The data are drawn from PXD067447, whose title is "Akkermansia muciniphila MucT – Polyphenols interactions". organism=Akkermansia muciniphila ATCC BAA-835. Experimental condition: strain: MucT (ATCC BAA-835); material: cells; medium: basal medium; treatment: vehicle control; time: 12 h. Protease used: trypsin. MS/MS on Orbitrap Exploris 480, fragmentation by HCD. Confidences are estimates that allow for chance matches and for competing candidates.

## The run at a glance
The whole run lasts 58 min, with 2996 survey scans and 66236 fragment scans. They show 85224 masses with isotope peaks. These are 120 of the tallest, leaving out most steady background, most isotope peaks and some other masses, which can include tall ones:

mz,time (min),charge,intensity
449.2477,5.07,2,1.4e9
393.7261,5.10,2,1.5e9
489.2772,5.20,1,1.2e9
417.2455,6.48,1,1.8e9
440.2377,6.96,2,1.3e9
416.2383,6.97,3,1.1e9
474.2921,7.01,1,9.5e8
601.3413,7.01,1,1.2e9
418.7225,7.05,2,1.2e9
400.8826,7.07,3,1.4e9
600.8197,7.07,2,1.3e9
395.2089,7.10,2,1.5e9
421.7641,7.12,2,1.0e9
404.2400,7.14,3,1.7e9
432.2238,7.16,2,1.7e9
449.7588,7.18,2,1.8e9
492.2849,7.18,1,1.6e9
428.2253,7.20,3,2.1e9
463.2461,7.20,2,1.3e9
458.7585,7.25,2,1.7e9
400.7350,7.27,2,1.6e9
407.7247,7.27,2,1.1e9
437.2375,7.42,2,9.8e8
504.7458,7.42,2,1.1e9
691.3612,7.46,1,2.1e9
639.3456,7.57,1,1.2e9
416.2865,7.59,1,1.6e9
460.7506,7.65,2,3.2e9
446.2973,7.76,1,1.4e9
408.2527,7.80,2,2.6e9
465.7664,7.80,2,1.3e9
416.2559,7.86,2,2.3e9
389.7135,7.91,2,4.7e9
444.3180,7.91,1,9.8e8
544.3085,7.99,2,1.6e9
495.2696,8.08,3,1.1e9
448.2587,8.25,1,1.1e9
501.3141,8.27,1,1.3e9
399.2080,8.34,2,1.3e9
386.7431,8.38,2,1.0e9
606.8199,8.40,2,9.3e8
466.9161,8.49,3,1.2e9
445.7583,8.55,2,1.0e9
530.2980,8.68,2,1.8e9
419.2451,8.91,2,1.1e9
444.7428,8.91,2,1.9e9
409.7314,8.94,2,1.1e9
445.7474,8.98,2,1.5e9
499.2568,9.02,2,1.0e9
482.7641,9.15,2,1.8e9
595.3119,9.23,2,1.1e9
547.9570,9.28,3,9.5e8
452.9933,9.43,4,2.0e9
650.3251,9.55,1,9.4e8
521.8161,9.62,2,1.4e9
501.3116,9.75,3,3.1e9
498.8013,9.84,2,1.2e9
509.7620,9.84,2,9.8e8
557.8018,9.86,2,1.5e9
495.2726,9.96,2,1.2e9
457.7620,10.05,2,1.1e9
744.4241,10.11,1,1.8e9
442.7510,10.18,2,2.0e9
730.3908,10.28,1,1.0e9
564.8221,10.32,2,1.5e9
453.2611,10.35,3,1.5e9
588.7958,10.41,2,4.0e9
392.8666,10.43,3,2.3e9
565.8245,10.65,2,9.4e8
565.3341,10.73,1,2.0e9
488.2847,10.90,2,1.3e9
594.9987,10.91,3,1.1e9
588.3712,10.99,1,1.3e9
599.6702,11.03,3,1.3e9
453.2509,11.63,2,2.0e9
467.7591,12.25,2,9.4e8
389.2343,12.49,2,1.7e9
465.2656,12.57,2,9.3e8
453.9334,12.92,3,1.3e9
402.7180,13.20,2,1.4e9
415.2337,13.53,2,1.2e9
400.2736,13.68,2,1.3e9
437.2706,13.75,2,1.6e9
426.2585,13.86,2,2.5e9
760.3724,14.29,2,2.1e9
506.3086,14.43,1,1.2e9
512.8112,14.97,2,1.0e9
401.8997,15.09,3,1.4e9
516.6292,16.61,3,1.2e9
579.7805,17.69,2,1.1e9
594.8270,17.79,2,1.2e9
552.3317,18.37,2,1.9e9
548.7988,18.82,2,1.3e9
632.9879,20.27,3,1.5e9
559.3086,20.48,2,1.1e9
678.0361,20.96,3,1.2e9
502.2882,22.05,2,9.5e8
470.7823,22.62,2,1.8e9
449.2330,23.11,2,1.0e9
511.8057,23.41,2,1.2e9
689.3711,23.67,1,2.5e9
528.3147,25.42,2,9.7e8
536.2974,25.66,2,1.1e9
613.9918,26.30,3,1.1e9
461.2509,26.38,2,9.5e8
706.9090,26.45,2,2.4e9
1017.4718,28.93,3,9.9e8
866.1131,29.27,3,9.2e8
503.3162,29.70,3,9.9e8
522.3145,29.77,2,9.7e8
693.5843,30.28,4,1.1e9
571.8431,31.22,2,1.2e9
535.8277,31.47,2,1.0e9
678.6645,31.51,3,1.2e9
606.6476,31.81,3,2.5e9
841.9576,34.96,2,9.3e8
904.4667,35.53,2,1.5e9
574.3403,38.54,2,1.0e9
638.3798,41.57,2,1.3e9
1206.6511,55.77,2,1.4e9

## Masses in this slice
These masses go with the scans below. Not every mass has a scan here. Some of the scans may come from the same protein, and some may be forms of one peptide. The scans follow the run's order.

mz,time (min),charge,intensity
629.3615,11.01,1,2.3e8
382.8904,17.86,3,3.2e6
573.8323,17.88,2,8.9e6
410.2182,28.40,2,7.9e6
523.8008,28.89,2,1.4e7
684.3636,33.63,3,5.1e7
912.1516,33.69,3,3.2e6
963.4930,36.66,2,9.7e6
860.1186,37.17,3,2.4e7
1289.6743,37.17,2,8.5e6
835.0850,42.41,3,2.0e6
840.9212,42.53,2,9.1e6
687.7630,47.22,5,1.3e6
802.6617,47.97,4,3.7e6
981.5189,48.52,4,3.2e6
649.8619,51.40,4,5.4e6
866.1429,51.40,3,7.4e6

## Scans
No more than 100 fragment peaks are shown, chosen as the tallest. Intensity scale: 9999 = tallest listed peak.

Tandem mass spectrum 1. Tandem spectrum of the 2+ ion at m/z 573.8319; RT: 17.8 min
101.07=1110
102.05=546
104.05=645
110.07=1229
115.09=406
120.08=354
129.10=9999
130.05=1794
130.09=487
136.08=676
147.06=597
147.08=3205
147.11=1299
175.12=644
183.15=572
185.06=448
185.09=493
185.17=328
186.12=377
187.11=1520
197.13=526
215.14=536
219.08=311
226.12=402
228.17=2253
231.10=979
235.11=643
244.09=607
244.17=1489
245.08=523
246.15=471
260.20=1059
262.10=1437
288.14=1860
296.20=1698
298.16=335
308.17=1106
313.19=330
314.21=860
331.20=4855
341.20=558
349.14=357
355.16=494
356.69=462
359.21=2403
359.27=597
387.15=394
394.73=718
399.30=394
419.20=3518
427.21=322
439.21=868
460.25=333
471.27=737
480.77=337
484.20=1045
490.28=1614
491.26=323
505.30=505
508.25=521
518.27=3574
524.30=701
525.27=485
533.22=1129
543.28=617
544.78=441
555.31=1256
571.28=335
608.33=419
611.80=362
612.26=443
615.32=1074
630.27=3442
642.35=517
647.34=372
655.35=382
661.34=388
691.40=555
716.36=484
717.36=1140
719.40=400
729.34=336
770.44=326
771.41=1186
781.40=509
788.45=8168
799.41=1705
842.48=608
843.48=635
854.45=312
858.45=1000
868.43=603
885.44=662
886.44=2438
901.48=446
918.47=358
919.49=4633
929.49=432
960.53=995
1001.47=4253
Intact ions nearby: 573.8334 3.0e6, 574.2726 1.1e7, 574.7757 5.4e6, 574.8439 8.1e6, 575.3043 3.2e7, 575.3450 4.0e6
Top candidate: VKMPSVTSAVK
Probability correct: 99%
Could also be: nothing close
Source protein: Transcriptional regulator MntR (Amuc_0246, B2UME0)
Annotation:
mz,ion
104.05,immonium M
129.10,y1-18
130.09,y1-17
147.11,y1
228.17,b2
341.20,b3-18
359.21,b3
394.73,y8^2
460.25,y9^2
505.30,y5
524.30,y10^2
543.28,int PSVTSA
691.40,y7
770.44,y8-18
788.45,y8
901.48,b9
919.49,y9
Probably mixed in: DFRVPPSSDQ (2+), giving y1 147.08, y2 262.10, y3 349.14, b3 419.20, b4 518.27, y5 533.22, b5 615.32, y6 630.27, y7 729.34, b7 799.41, y8 885.44, b8 886.44, b9 1001.47

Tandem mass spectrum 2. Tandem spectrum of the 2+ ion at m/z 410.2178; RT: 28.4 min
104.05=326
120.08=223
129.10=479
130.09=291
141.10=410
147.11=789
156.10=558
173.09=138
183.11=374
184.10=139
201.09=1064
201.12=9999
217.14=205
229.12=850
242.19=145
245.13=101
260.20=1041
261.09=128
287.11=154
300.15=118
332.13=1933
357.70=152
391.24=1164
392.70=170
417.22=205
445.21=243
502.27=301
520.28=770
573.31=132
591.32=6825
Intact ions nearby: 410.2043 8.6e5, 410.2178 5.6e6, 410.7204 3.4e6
Top candidate: DIAEMLK
Probability correct: 99%
Could also be: nothing close
Source protein: Transcriptional regulator MntR (Amuc_0246, B2UME0)
Annotation:
mz,ion
104.05,immonium M
129.10,y1-18
130.09,y1-17
147.11,y1
173.09,int AE-28
201.09,int AE
201.12,a2
217.14,int ML-28
229.12,b2
242.19,y2-18
245.13,int ML
260.20,y2
261.09,int EM
300.15,b3
332.13,int AEM
391.24,y3
445.21,int IAEM
502.27,y4-18
520.28,y4
573.31,y5-18
591.32,y5

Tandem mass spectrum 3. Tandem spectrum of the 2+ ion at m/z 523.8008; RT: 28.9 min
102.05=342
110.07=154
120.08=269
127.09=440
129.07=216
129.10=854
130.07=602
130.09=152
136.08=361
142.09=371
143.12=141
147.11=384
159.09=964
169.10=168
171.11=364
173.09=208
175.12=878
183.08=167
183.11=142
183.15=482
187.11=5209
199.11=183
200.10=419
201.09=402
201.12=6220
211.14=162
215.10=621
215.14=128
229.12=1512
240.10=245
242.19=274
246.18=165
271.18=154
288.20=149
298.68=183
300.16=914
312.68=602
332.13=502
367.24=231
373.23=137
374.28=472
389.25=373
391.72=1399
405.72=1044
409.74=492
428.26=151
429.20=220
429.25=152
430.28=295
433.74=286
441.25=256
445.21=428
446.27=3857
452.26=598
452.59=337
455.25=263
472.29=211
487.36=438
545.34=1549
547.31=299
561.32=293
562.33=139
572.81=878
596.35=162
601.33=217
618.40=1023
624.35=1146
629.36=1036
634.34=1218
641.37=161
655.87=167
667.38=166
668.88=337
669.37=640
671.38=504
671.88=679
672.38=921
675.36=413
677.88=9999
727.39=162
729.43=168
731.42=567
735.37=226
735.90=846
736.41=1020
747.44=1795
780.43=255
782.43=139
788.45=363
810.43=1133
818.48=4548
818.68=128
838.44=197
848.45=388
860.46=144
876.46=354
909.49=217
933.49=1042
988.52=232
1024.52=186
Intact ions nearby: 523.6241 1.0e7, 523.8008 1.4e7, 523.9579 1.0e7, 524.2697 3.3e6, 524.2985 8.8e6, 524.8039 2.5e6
Relative to scan 2, the neutral mass is about 227.17 Da heavier. The peaks in common include scan 2's b2, b3 and y1. Moved by the same mass: that scan's y2 to 487.36 (y4 here), y3 to 618.40 (y5 here), y4 to 747.44 (y6 here), y5 to 818.48 (y7 here).
Top candidate: DIAEMLKVK
Probability correct: 99%
Could also be: nothing close
Source protein: Transcriptional regulator MntR (Amuc_0246, B2UME0)
Annotation:
mz,ion
102.05,immonium E
129.10,y1-18
130.09,y1-17
147.11,y1
201.12,a2
229.12,b2
246.18,y2
300.16,b3
332.13,int AEM
373.23,int MLK
374.28,y3
409.74,y7^2
429.20,b4
445.21,int IAEM
472.29,int MLKV
487.36,y4
618.40,y5
729.43,y6-18
747.44,y6
818.48,y7
Probably mixed in: DVPIRQEWVGTLR (3+), giving y1 175.12, b2 215.10, y2 288.20, y3 389.25, y4 446.27, y5 545.34, y6 731.42, b7 838.44, y7 860.46, y8 988.52, b8 1024.52

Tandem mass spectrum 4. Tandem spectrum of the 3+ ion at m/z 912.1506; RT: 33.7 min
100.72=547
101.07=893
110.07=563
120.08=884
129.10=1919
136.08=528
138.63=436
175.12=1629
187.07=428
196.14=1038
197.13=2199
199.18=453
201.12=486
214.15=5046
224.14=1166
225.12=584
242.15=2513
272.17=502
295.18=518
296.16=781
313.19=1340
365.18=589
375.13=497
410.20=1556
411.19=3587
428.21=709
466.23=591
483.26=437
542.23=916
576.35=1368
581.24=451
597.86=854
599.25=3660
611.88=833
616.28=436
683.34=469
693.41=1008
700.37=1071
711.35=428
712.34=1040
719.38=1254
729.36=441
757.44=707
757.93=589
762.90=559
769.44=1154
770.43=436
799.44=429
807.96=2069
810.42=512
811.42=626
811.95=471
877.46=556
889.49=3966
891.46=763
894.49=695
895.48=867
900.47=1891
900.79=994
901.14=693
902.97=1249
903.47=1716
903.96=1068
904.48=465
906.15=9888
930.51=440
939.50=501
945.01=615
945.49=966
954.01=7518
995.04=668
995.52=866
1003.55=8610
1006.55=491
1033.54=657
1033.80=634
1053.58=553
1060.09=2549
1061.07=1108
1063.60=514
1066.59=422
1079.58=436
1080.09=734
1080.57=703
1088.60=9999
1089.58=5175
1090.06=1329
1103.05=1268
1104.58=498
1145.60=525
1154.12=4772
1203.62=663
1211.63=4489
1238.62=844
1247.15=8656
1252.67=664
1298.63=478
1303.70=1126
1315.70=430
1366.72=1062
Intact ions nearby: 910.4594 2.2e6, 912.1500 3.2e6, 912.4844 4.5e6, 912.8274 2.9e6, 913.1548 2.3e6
Top candidate: QLADMGLVEYTQYAPVKLTPQGRR
Probability correct: 99%
Could also be: nothing close
Source protein: Transcriptional regulator MntR (Amuc_0246, B2UME0)
Annotation:
mz,ion
101.07,a1
136.08,immonium Y
175.12,y1
187.07,int AD
197.13,int PV
214.15,a2
224.14,b2-18
225.12,b2-17
242.15,b2
295.18,b3-18
296.16,b3-17
313.19,b3
375.13,int ADMG
410.20,b4-18
411.19,b4-17
428.21,b4
542.23,b5-17
576.35,y10^2
599.25,b6-17
611.88,y11^2
616.28,b6
693.41,y12^2
711.35,b7-18
712.34,b7-17
729.36,b7
757.44,y13^2
799.44,y14-17^2
807.96,y14^2
810.42,b8-18
811.42,b8-17
889.49,y15^2
906.15,precursor-18^3
945.01,y16-18^2
945.49,b17-18^2
954.01,y16^2
995.04,y17-17^2
1003.55,y17^2
1060.09,y18^2
1080.09,y19-17^2
1088.60,y19^2
1145.60,y20-17^2
1154.12,y20^2
1211.63,y21^2
1238.62,y22-17^2
1247.15,y22^2
1303.70,y23^2

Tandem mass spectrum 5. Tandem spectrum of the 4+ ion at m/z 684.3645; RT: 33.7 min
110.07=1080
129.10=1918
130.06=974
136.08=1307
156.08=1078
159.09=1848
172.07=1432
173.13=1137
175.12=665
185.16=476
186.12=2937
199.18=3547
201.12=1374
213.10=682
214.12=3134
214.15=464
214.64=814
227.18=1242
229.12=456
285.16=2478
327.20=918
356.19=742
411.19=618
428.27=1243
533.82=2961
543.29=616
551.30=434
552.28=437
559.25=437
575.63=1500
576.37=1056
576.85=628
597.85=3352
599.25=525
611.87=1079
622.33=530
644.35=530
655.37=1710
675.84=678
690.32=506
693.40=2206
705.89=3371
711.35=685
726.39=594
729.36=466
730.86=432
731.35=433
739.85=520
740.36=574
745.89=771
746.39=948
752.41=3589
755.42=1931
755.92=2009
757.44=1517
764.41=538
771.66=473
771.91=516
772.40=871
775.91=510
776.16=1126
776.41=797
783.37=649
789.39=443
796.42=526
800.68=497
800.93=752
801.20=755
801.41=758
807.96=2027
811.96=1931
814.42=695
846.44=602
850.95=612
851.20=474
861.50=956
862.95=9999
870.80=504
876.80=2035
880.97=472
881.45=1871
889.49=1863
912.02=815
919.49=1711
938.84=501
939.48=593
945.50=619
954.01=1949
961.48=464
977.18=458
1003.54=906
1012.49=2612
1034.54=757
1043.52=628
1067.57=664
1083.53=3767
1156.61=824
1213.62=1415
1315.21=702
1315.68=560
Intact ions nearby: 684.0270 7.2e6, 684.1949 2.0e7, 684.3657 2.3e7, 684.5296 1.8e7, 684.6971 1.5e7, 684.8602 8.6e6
The same neutral mass as scan 4, in a different charge state and at about the same time. Shared peaks include scan 4's y1, y11^2, y12^2, y13^2, y14^2, y15^2, y16^2 and y17^2.
Top candidate: QLADMGLVEYTQYAPVKLTPQGRR
Probability correct: 90%
Could also be: nothing close
Source protein: Transcriptional regulator MntR (Amuc_0246, B2UME0)
Annotation:
mz,ion
136.08,immonium Y
175.12,y1
214.15,a2
411.19,b4-17
559.25,b5
599.25,b6-17
611.87,y11^2
693.40,y12^2
711.35,b7-18
729.36,b7
757.44,y13^2
807.96,y14^2
880.97,y15-17^2
889.49,y15^2
945.50,y16-17^2
954.01,y16^2
1003.54,y17^2
Probably mixed in: NGLAMEPVYAFR (2+), giving b2 172.07, b3 285.16, y6 752.41, y7 881.45, y8 1012.49, y9 1083.53

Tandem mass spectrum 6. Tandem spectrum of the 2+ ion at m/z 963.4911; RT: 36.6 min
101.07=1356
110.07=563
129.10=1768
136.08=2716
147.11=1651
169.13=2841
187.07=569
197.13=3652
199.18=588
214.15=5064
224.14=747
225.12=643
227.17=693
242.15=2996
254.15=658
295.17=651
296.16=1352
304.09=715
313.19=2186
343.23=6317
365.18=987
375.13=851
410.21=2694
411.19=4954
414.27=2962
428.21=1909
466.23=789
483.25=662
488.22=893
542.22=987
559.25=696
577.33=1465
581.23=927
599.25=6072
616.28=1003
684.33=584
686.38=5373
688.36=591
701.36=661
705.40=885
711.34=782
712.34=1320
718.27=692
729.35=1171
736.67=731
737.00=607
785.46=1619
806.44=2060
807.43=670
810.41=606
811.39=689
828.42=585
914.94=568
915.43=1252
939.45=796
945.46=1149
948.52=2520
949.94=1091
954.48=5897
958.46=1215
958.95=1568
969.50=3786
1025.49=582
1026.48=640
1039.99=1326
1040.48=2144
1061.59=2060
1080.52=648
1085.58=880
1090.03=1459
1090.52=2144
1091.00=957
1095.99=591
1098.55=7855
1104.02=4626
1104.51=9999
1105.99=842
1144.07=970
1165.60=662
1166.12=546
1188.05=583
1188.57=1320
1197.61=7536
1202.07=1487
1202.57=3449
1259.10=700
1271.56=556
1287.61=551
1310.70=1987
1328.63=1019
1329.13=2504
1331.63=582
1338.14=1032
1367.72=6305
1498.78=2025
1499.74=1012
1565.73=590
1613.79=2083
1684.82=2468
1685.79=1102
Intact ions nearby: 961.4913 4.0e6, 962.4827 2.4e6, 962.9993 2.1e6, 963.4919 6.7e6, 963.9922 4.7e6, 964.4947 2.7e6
Compared with scan 4, the neutral mass is about 808.46 Da lighter. Recurring here: that scan's b2, b3, b4 and b6.
Top candidate: QLADMGLVEYTQYAPVK
Probability correct: 99%
Could also be: nothing close
Source protein: Transcriptional regulator MntR (Amuc_0246, B2UME0)
Annotation:
mz,ion
101.07,a1
129.10,y1-18
136.08,immonium Y
147.11,y1
169.13,int PV-28
187.07,int AD
197.13,int PV
214.15,a2
224.14,b2-18
225.12,b2-17
242.15,b2
295.17,b3-18
296.16,b3-17
304.09,int DMG
313.19,b3
343.23,y3
410.21,b4-18
411.19,b4-17
414.27,y4
428.21,b4
542.22,b5-17
559.25,b5
577.33,y5
599.25,b6-17
616.28,b6
688.36,y6-17
705.40,y6
712.34,b7-17
806.44,y7
810.41,b8-18
954.48,precursor-18^2
969.50,y8
1098.55,y9
1197.61,y10
1310.70,y11
1331.63,b12-18
1367.72,y12
1565.73,b14-18
1613.79,y14
1684.82,y15

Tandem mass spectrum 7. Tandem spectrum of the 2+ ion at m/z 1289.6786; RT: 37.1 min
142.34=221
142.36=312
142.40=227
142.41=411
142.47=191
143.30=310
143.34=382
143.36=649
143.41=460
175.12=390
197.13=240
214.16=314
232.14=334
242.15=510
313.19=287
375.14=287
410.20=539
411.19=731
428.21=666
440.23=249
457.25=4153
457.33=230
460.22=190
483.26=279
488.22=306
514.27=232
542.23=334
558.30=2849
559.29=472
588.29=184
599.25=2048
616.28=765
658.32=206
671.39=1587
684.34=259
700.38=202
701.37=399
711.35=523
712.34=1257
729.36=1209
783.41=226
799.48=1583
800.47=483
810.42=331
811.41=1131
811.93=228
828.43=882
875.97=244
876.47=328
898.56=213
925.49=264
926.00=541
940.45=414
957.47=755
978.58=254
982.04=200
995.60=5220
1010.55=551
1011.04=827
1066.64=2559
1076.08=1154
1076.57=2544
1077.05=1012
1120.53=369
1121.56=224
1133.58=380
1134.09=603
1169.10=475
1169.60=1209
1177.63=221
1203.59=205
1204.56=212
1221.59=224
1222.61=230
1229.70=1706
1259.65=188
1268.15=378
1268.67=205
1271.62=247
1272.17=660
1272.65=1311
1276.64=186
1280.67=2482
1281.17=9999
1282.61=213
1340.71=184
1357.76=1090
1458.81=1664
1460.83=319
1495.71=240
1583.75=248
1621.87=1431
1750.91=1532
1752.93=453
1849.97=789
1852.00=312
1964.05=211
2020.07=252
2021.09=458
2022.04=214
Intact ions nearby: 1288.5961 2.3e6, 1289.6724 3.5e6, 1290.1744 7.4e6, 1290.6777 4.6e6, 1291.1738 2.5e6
Compared with scan 5, the neutral mass is about 156.09 Da lighter. Recurring here: that scan's b7 and y1. Shifted by that mass, divided by the ion's charge: scan 5's y16^2 to 875.97 (y15^2 here), y17^2 to 925.49 (y16^2 here).
Top candidate: QLADMGLVEYTQYAPVKLTPQGR
Probability correct: 99%
Could also be: nothing close
Source protein: Transcriptional regulator MntR (Amuc_0246, B2UME0)
Annotation:
mz,ion
175.12,y1
197.13,int PV
214.16,a2
232.14,y2
242.15,b2
313.19,b3
375.14,int ADMG
410.20,b4-18
411.19,b4-17
428.21,b4
440.23,y4-17
457.25,y4
460.22,int QYAP
542.23,b5-17
558.30,y5
599.25,b6-17
616.28,b6
671.39,y6
701.37,a7
711.35,b7-18
712.34,b7-17
729.36,b7
799.48,y7
810.42,b8-18
811.41,b8-17
828.43,b8
875.97,y15^2
876.47,y15^2 isotope
898.56,y8
925.49,y16^2
940.45,b9-17
957.47,b9
978.58,y9-17
982.04,y17^2
995.60,y9
1010.55,y18^2
1011.04,y18^2 isotope
1066.64,y10
1076.08,y19^2
1120.53,b10
1133.58,y20^2
1134.09,y20^2 isotope
1169.10,y21^2
1203.59,b11-18
1204.56,b11-17
1221.59,b11
1229.70,y11
1280.67,precursor-18^2
1281.17,precursor-17^2
1340.71,y12-17
1357.76,y12
1458.81,y13
1583.75,b14
1621.87,y14
1750.91,y15
1849.97,y16
2020.07,y18
2021.09,y18 isotope

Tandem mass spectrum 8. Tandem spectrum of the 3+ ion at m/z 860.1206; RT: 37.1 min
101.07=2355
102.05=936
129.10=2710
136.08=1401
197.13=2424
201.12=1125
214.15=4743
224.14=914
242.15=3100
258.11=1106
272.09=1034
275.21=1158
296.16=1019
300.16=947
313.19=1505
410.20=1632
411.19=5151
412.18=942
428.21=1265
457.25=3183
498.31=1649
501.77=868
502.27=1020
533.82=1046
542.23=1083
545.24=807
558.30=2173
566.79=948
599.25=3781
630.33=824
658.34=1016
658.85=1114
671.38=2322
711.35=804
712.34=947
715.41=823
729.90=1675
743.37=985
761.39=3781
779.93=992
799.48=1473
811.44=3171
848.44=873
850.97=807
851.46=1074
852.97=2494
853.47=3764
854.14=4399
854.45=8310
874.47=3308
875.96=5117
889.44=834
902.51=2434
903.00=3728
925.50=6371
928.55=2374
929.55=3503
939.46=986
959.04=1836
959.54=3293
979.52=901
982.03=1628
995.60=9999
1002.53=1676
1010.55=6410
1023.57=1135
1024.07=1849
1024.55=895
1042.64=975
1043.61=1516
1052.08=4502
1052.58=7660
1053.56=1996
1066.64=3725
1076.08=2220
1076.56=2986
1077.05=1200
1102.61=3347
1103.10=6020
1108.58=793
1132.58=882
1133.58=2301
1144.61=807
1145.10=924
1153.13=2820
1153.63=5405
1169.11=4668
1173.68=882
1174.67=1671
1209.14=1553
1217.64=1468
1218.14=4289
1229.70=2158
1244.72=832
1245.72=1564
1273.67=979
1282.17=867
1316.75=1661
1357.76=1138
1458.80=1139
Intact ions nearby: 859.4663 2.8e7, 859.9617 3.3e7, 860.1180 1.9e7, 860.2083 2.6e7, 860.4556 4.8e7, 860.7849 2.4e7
The same neutral mass as scan 7, in a different charge state and at about the same time. Shared peaks include that scan's y13, y15^2, y16^2, y17^2, y18^2, y19^2, y20^2 and y21^2.
Top candidate: QLADMGLVEYTQYAPVKLTPQGR
Probability correct: 99%
Could also be: nothing close
Source protein: Transcriptional regulator MntR (Amuc_0246, B2UME0)
Annotation:
mz,ion
101.07,a1
102.05,immonium E
136.08,immonium Y
197.13,int PV
214.15,a2
224.14,b2-18
242.15,b2
296.16,b3-17
300.16,int LAD
313.19,b3
410.20,b4-18
411.19,b4-17
428.21,b4
457.25,y4
498.31,y9^2
533.82,y10^2
542.23,b5-17
558.30,y5
599.25,b6-17
671.38,y6
711.35,b7-18
712.34,b7-17
729.90,y13^2
799.48,y7
811.44,y14^2
854.45,precursor-17^3
875.96,y15^2
925.50,y16^2
939.46,b9-18
982.03,y17^2
995.60,y9
1010.55,y18^2
1066.64,y10
1076.08,y19^2
1133.58,y20^2
1169.11,y21^2
1229.70,y11
1357.76,y12
1458.80,y13

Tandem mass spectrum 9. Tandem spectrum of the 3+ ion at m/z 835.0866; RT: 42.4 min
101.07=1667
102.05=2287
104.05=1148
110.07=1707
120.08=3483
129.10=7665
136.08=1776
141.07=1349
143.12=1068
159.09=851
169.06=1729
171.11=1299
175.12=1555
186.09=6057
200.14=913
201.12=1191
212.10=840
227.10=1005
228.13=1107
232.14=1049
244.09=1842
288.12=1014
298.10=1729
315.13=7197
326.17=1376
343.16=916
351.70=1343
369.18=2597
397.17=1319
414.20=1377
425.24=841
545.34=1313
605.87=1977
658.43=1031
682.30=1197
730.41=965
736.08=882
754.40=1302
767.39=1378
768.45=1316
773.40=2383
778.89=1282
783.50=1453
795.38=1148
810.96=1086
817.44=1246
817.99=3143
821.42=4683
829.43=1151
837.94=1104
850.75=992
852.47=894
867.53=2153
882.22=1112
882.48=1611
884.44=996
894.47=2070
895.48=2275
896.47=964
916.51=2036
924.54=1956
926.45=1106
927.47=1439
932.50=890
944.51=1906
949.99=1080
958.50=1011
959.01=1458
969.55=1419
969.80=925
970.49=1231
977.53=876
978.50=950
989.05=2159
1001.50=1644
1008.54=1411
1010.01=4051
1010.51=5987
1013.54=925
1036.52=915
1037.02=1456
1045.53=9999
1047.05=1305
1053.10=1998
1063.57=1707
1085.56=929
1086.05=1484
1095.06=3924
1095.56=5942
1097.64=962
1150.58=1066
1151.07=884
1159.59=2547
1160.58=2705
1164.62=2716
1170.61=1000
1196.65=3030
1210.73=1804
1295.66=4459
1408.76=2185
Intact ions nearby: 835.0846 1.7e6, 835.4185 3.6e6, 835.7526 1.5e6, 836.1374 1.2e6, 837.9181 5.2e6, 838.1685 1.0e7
Top candidate: ANEVACQIEHIMTFEEIEKLR
Probability correct: 99%
Could also be: nothing close
Source protein: Transcriptional regulator MntR (Amuc_0246, B2UME0)
Annotation:
mz,ion
101.07,immonium Q
102.05,immonium E
104.05,immonium M
110.07,immonium H
120.08,immonium F
143.12,int VA-28
169.06,b2-17
171.11,int VA
175.12,y1
186.09,b2
200.14,y3-17^2
244.09,int NE
298.10,b3-17
315.13,b3
343.16,int NEV
397.17,b4-17
414.20,b4
545.34,y4
658.43,y5
773.40,y12^2
829.43,y13-17^2
837.94,y13^2
894.47,y14^2
916.51,y7
949.99,y15-17^2
958.50,y15^2
1001.50,y16-17^2
1010.01,y16^2
1010.51,y16^2 isotope
1036.52,y17-18^2
1037.02,y17-17^2
1045.53,y17^2
1063.57,y8
1086.05,y18-18^2
1095.06,y18^2
1095.56,y18^2 isotope
1150.58,y19-18^2
1151.07,y19-17^2
1159.59,y19^2
1164.62,y9
1295.66,y10
1408.76,y11

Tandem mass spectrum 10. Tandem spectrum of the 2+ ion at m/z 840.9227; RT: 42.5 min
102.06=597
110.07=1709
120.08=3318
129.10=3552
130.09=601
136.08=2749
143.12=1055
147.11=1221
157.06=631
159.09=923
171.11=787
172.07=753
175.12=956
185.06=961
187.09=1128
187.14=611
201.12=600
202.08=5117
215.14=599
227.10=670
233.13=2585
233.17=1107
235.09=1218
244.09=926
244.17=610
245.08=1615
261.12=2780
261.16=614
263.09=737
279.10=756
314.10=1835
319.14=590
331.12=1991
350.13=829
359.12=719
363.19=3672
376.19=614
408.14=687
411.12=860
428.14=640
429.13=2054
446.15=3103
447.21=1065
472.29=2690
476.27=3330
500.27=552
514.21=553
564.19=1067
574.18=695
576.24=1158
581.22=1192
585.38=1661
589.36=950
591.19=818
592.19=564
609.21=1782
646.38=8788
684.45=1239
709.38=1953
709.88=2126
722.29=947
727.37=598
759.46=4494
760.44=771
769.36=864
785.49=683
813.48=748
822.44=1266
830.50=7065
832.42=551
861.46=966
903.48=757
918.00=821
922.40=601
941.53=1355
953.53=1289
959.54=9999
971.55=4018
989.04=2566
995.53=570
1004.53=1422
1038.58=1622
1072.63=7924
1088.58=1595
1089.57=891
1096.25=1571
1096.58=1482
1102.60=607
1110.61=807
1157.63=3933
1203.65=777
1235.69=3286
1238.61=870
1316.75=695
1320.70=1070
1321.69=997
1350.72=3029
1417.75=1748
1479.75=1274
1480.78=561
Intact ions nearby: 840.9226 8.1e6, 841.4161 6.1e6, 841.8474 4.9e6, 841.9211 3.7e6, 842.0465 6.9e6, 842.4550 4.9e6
Top candidate: SNEDYLEAIGLLSEK
Probability correct: 99%
Could also be: nothing close
Source protein: Transcriptional regulator MntR (Amuc_0246, B2UME0)
Annotation:
mz,ion
102.06,immonium E
129.10,y1-18
130.09,y1-17
136.08,immonium Y
143.12,int IG-28
147.11,y1
171.11,int IG
185.06,b2-17
201.12,int LS
202.08,b2
244.09,int NE
245.08,int ED
279.10,int DY
314.10,b3-17
331.12,b3
359.12,int NED
363.19,y3
408.14,int EDY
428.14,b4-18
429.13,b4-17
446.15,b4
476.27,y4
581.22,a5
589.36,y5
592.19,b5-17
609.21,b5
646.38,y6
722.29,b6
759.46,y7
830.50,y8
941.53,y9-18
959.54,y9
1072.63,y10
1235.69,y11
1350.72,y12
1479.75,y13
Probably mixed in: MMPYWEGTVLPSLR (2+), giving y1 175.12, y4 472.29, y7 785.49, y9 971.55, y10 1157.63, y11 1320.70, y12 1417.75

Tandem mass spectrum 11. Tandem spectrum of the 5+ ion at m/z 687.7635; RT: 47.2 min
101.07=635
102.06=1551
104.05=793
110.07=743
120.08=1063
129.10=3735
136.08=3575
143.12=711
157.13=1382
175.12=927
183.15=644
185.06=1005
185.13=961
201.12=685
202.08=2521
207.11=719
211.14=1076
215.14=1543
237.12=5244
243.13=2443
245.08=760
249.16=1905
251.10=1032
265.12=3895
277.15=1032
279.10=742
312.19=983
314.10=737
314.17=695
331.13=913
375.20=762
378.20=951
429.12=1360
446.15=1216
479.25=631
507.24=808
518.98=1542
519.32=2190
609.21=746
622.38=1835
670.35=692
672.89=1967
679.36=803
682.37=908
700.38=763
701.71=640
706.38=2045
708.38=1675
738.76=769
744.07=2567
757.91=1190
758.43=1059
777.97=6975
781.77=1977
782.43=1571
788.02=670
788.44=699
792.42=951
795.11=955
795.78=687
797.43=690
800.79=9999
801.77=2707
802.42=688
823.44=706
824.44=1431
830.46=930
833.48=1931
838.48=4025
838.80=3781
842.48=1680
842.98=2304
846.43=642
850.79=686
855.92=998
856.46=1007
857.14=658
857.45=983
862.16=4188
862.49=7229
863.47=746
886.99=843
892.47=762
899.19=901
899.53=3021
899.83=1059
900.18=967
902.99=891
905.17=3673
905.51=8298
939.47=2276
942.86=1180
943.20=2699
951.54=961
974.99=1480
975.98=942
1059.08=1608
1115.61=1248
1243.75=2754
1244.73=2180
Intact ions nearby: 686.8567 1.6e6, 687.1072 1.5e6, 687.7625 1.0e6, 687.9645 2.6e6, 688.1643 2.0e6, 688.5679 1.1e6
Against scan 10, this peptide measures about 1753.95 Da heavier. Shared peaks include that scan's b2, b3, b4 and b5.
Top candidate: SNEDYLEAIGLLSEKNGTAQVRDIAEMLKVK
Probability correct: 90%
Could also be: nothing close
Source protein: Transcriptional regulator MntR (Amuc_0246, B2UME0)
Annotation:
mz,ion
101.07,immonium Q
102.06,immonium E
104.05,immonium M
129.10,y1-18
136.08,immonium Y
185.06,b2-17
202.08,b2
314.10,b3-17
314.17,int LEA
331.13,b3
429.12,b4-17
446.15,b4
609.21,b5
706.38,y19^3
744.07,y20^3
781.77,y21^3
800.79,y22^3
838.48,y23^3
862.16,y24^3
862.49,y24^3 isotope
886.99,y16^2
905.17,y25^3
905.51,y25^3 isotope
942.86,y26^3
943.20,y26^3 isotope
1059.08,y19^2
1115.61,y20^2

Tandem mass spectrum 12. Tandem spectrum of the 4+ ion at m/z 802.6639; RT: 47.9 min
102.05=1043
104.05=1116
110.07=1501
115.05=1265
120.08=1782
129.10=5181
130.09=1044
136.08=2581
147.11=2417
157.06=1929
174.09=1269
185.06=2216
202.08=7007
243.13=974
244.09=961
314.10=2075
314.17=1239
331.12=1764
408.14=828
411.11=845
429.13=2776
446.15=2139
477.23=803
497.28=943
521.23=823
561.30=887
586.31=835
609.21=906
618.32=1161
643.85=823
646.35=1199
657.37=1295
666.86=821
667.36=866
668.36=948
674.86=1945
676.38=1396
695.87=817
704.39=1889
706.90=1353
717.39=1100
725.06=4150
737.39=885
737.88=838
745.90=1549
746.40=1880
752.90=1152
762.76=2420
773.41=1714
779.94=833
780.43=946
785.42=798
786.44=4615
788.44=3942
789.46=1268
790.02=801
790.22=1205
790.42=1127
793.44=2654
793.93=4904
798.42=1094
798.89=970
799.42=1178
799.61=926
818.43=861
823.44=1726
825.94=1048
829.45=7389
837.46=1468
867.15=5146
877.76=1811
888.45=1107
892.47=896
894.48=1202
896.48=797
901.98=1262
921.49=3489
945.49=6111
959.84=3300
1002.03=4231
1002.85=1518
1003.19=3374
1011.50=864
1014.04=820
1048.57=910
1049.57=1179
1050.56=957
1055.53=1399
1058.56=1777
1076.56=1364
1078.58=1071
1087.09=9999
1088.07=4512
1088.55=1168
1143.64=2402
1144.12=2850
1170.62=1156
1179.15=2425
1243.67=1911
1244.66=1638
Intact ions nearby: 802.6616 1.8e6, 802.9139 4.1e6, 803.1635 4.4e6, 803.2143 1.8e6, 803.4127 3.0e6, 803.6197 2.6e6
Against scan 11, the neutral mass is about 227.15 Da lighter. Shared peaks include scan 11's b2, b3, b4 and b5. Moved by the same mass, divided by the ion's charge: scan 11's y16^2 to 773.41 (y14^2 here), y19^2 to 945.49 (y17^2 here), y20^2 to 1002.03 (y18^2 here), y20^3 to 668.36 (y18^3 here), y22^3 to 725.06 (y20^3 here).
Top candidate: SNEDYLEAIGLLSEKNGTAQVRDIAEMLK
Probability correct: 99%
Could also be: nothing close
Source protein: Transcriptional regulator MntR (Amuc_0246, B2UME0)
Annotation:
mz,ion
102.05,immonium E
104.05,immonium M
129.10,y1-18
130.09,y1-17
136.08,immonium Y
147.11,y1
174.09,a2
185.06,b2-17
202.08,b2
243.13,int LE
244.09,int NE
314.10,b3-17
314.17,int LEA
331.12,b3
408.14,int EDY
429.13,b4-17
446.15,b4
477.23,int YLEA
521.23,int EDYL
609.21,b5
668.36,y18^3
725.06,y20^3
762.76,y21^3
773.41,y14^2
786.44,y22^3
829.45,y23^3
837.46,y15^2
867.15,y24^3
901.98,y16^2
921.49,y25^3
945.49,y17^2
959.84,y26^3
1002.03,y18^2
1002.85,y27^3
1003.19,y27^3 isotope
1049.57,y19-18^2
1058.56,y19^2
1078.58,y20-17^2
1087.09,y20^2
1143.64,y21^2
1170.62,y22-17^2
1179.15,y22^2
1243.67,y23^2

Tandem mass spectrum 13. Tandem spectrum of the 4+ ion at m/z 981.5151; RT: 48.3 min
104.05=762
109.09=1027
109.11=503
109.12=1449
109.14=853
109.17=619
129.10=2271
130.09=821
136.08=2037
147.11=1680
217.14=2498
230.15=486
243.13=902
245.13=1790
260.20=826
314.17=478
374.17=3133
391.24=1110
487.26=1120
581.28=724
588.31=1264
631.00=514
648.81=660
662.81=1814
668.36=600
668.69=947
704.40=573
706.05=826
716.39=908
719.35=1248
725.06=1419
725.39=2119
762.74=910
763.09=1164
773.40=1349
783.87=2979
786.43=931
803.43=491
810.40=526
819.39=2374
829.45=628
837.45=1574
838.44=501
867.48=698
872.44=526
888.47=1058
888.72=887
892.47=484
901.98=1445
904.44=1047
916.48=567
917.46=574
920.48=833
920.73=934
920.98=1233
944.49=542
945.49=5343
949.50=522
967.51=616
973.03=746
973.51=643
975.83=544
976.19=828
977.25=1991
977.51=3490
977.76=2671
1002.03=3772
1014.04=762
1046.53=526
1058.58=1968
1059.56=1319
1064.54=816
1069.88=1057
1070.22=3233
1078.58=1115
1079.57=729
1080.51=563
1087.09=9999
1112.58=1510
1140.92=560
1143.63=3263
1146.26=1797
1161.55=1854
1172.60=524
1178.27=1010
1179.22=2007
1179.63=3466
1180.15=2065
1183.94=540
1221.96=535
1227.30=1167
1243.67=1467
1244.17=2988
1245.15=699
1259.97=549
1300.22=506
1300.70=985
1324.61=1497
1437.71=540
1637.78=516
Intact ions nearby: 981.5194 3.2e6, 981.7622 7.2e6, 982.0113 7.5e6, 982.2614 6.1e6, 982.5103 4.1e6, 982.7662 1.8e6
Compared with scan 12, this peptide measures about 715.40 Da heavier. Shared peaks include that scan's y19^2, y20^2, y20^3, y21^2, y21^3, y22^3, y23^2 and y23^3. Shifted by that mass: that scan's b3 to 1046.53 (b9 here), b4 to 1161.55 (b10 here), b5 to 1324.61 (b11 here).
Top candidate: MLELTKSNEDYLEAIGLLSEKNGTAQVRDIAEMLK
Probability correct: 99%
Could also be: nothing close
Source protein: Transcriptional regulator MntR (Amuc_0246, B2UME0)
Annotation:
mz,ion
104.05,immonium M
129.10,y1-18
130.09,y1-17
136.08,immonium Y
147.11,y1
217.14,a2
230.15,int TK
243.13,int LE
245.13,b2
260.20,y2
314.17,int LEA
374.17,b3
391.24,y3
487.26,b4
581.28,b10^2
588.31,b5
662.81,b11^2
668.36,y18^3
668.69,y18^3 isotope
704.40,y6
706.05,y19^3
716.39,b6
719.35,b12^2
725.06,y20^3
725.39,y20^3 isotope
762.74,y21^3
773.40,y14^2
783.87,b13^2
786.43,y22^3
803.43,b7
810.40,b14-18^2
819.39,b14^2
829.45,y23^3
837.45,y15^2
901.98,y16^2
904.44,b16^2
917.46,b8
920.48,y33^4
920.73,y33^4 isotope
920.98,y33^4 2nd isotope
945.49,y17^2
977.25,precursor-17^4
977.51,precursor-17^4 isotope
977.76,precursor-17^4 2nd isotope
1002.03,y18^2
1046.53,b9
1058.58,y19^2
1069.88,y29^3
1070.22,y29^3 isotope
1078.58,y20-17^2
1087.09,y20^2
1112.58,y30^3
1143.63,y21^2
1146.26,y31^3
1161.55,b10
1178.27,b32^3
1183.94,y32^3
1221.96,b33^3
1243.67,y23^2
1244.17,y23^2 isotope
1300.22,y24^2
1324.61,b11
1437.71,b12
1637.78,b14

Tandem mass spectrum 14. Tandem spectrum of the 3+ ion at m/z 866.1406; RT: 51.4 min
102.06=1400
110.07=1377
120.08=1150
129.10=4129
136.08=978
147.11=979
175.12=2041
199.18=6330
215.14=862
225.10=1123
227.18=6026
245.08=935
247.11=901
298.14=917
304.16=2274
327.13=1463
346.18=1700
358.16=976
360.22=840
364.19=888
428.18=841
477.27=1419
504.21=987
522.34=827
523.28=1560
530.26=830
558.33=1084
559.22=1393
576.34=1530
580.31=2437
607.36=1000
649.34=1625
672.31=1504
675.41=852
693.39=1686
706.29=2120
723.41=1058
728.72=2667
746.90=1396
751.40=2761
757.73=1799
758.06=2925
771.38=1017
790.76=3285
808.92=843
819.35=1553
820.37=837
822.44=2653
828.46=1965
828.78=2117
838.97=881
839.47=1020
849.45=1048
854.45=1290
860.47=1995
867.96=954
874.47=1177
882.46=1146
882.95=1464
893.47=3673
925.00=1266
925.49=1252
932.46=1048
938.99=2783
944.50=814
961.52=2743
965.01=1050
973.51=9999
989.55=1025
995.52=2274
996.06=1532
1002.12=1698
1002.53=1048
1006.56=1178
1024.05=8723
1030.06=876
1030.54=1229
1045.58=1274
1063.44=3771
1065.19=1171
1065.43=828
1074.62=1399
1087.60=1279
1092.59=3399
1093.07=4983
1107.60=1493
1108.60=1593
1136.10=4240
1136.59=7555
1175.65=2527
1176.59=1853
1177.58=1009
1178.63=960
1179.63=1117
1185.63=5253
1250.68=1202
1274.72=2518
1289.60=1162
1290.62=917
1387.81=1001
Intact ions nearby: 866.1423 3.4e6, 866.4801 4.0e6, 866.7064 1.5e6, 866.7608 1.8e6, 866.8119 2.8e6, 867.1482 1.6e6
Top candidate: IIVSHGILFDFLREELALPEER
Probability correct: 99%
Could also be: nothing close
Source protein: Transcriptional regulator MntR (Amuc_0246, B2UME0)
Annotation:
mz,ion
102.06,immonium E
110.07,immonium H
120.08,immonium F
175.12,y1
199.18,a2
227.18,b2
304.16,y2
530.26,y4
607.36,b6
751.40,y12^2
757.73,y19^3
758.06,y19^3 isotope
790.76,y20^3
808.92,y13^2
860.47,precursor-17^3
882.46,y14^2
938.99,y15^2
1024.05,y17^2
1092.59,y18^2
1136.10,y19^2
1136.59,y19^2 isotope
1185.63,y20^2
Probably mixed in: YTVLVVGSGLAGASAAATLAELGYNVK (3+), giving y1 147.11, y3 360.22, b3 364.19, b4 477.27, b5 576.34, y5 580.31, b6 675.41, y6 693.39, y7 822.44, y8 893.47, y9 1006.56

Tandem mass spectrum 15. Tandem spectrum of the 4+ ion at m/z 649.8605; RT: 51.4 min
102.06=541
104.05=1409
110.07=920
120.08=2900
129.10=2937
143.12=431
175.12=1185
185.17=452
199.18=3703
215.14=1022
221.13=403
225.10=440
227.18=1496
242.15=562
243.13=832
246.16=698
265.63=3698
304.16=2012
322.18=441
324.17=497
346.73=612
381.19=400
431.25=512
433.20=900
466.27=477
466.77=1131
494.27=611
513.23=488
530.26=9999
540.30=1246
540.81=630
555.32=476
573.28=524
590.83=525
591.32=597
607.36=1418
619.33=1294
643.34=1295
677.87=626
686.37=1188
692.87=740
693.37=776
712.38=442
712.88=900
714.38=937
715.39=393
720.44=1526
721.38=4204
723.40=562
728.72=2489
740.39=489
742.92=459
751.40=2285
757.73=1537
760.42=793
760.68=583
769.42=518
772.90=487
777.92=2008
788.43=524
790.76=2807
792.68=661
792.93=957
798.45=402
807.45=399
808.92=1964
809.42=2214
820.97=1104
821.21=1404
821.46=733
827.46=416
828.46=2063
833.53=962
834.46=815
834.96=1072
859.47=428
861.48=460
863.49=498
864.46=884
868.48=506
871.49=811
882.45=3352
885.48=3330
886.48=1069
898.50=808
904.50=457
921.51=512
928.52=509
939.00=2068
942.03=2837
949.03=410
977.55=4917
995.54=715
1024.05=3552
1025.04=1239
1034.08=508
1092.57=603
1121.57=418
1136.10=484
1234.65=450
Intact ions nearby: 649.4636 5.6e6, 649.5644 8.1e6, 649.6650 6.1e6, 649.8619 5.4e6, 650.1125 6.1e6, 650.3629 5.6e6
The same neutral mass as scan 14, at another charge and at about the same time. Recurring here: scan 14's y13^2, y14^2, y15^2, y17^2, y18^2, y19^2, y19^3 and y20^3.
Top candidate: IIVSHGILFDFLREELALPEER
Probability correct: 99%
Could also be: nothing close
Source protein: Transcriptional regulator MntR (Amuc_0246, B2UME0)
Annotation:
mz,ion
102.06,immonium E
110.07,immonium H
120.08,immonium F
175.12,y1
199.18,a2
215.14,int EL-28
225.10,int SH
227.18,b2
243.13,int EL
265.63,y4^2
304.16,y2
322.18,y5^2
324.17,int VSH
381.19,int VSHG
433.20,y3
513.23,y4-17
530.26,y4
607.36,b6
643.34,y5
677.87,y11^2
714.38,y6
720.44,b7
728.72,y18^3
751.40,y12^2
757.73,y19^3
790.76,y20^3
808.92,y13^2
809.42,y13^2 isotope
820.97,b14^2
827.46,y7
828.46,y21^3
833.53,b8
882.45,y14^2
885.48,b15^2
939.00,y15^2
942.03,b16^2
977.55,b17^2
995.54,y16^2
1024.05,y17^2
1034.08,b18^2
1092.57,y18^2
1136.10,y19^2

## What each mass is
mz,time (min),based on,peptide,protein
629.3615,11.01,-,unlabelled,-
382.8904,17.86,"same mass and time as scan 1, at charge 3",VKMPSVTSAVK,Transcriptional regulator MntR (B2UME0)
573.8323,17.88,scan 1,VKMPSVTSAVK,Transcriptional regulator MntR (B2UME0)
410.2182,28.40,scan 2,DIAEMLK,Transcriptional regulator MntR (B2UME0)
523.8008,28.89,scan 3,DIAEMLKVK,Transcriptional regulator MntR (B2UME0)
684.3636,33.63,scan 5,QLADMGLVEYTQYAPVKLTPQGRR,Transcriptional regulator MntR (B2UME0)
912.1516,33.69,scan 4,QLADMGLVEYTQYAPVKLTPQGRR,Transcriptional regulator MntR (B2UME0)
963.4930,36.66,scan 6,QLADMGLVEYTQYAPVK,Transcriptional regulator MntR (B2UME0)
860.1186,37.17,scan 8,QLADMGLVEYTQYAPVKLTPQGR,Transcriptional regulator MntR (B2UME0)
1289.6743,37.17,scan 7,QLADMGLVEYTQYAPVKLTPQGR,Transcriptional regulator MntR (B2UME0)
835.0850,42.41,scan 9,ANEVACQIEHIMTFEEIEKLR,Transcriptional regulator MntR (B2UME0)
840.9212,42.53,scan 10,SNEDYLEAIGLLSEK,Transcriptional regulator MntR (B2UME0)
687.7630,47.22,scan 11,SNEDYLEAIGLLSEKNGTAQVRDIAEMLKVK,Transcriptional regulator MntR (B2UME0)
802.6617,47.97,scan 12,SNEDYLEAIGLLSEKNGTAQVRDIAEMLK,Transcriptional regulator MntR (B2UME0)
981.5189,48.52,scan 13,MLELTKSNEDYLEAIGLLSEKNGTAQVRDIAEMLK,Transcriptional regulator MntR (B2UME0)
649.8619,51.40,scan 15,IIVSHGILFDFLREELALPEER,Transcriptional regulator MntR (B2UME0)
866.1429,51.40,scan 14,IIVSHGILFDFLREELALPEER,Transcriptional regulator MntR (B2UME0)

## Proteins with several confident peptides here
- Scans 1, 2, 3, 4, 5, 6, 7, 8, 9, 10, 11, 12, 13, 14 and 15: 12 peptides of Transcriptional regulator MntR (Amuc_0246, B2UME0). These scans cover residues 1-70 and 75-117 of its 133 residues.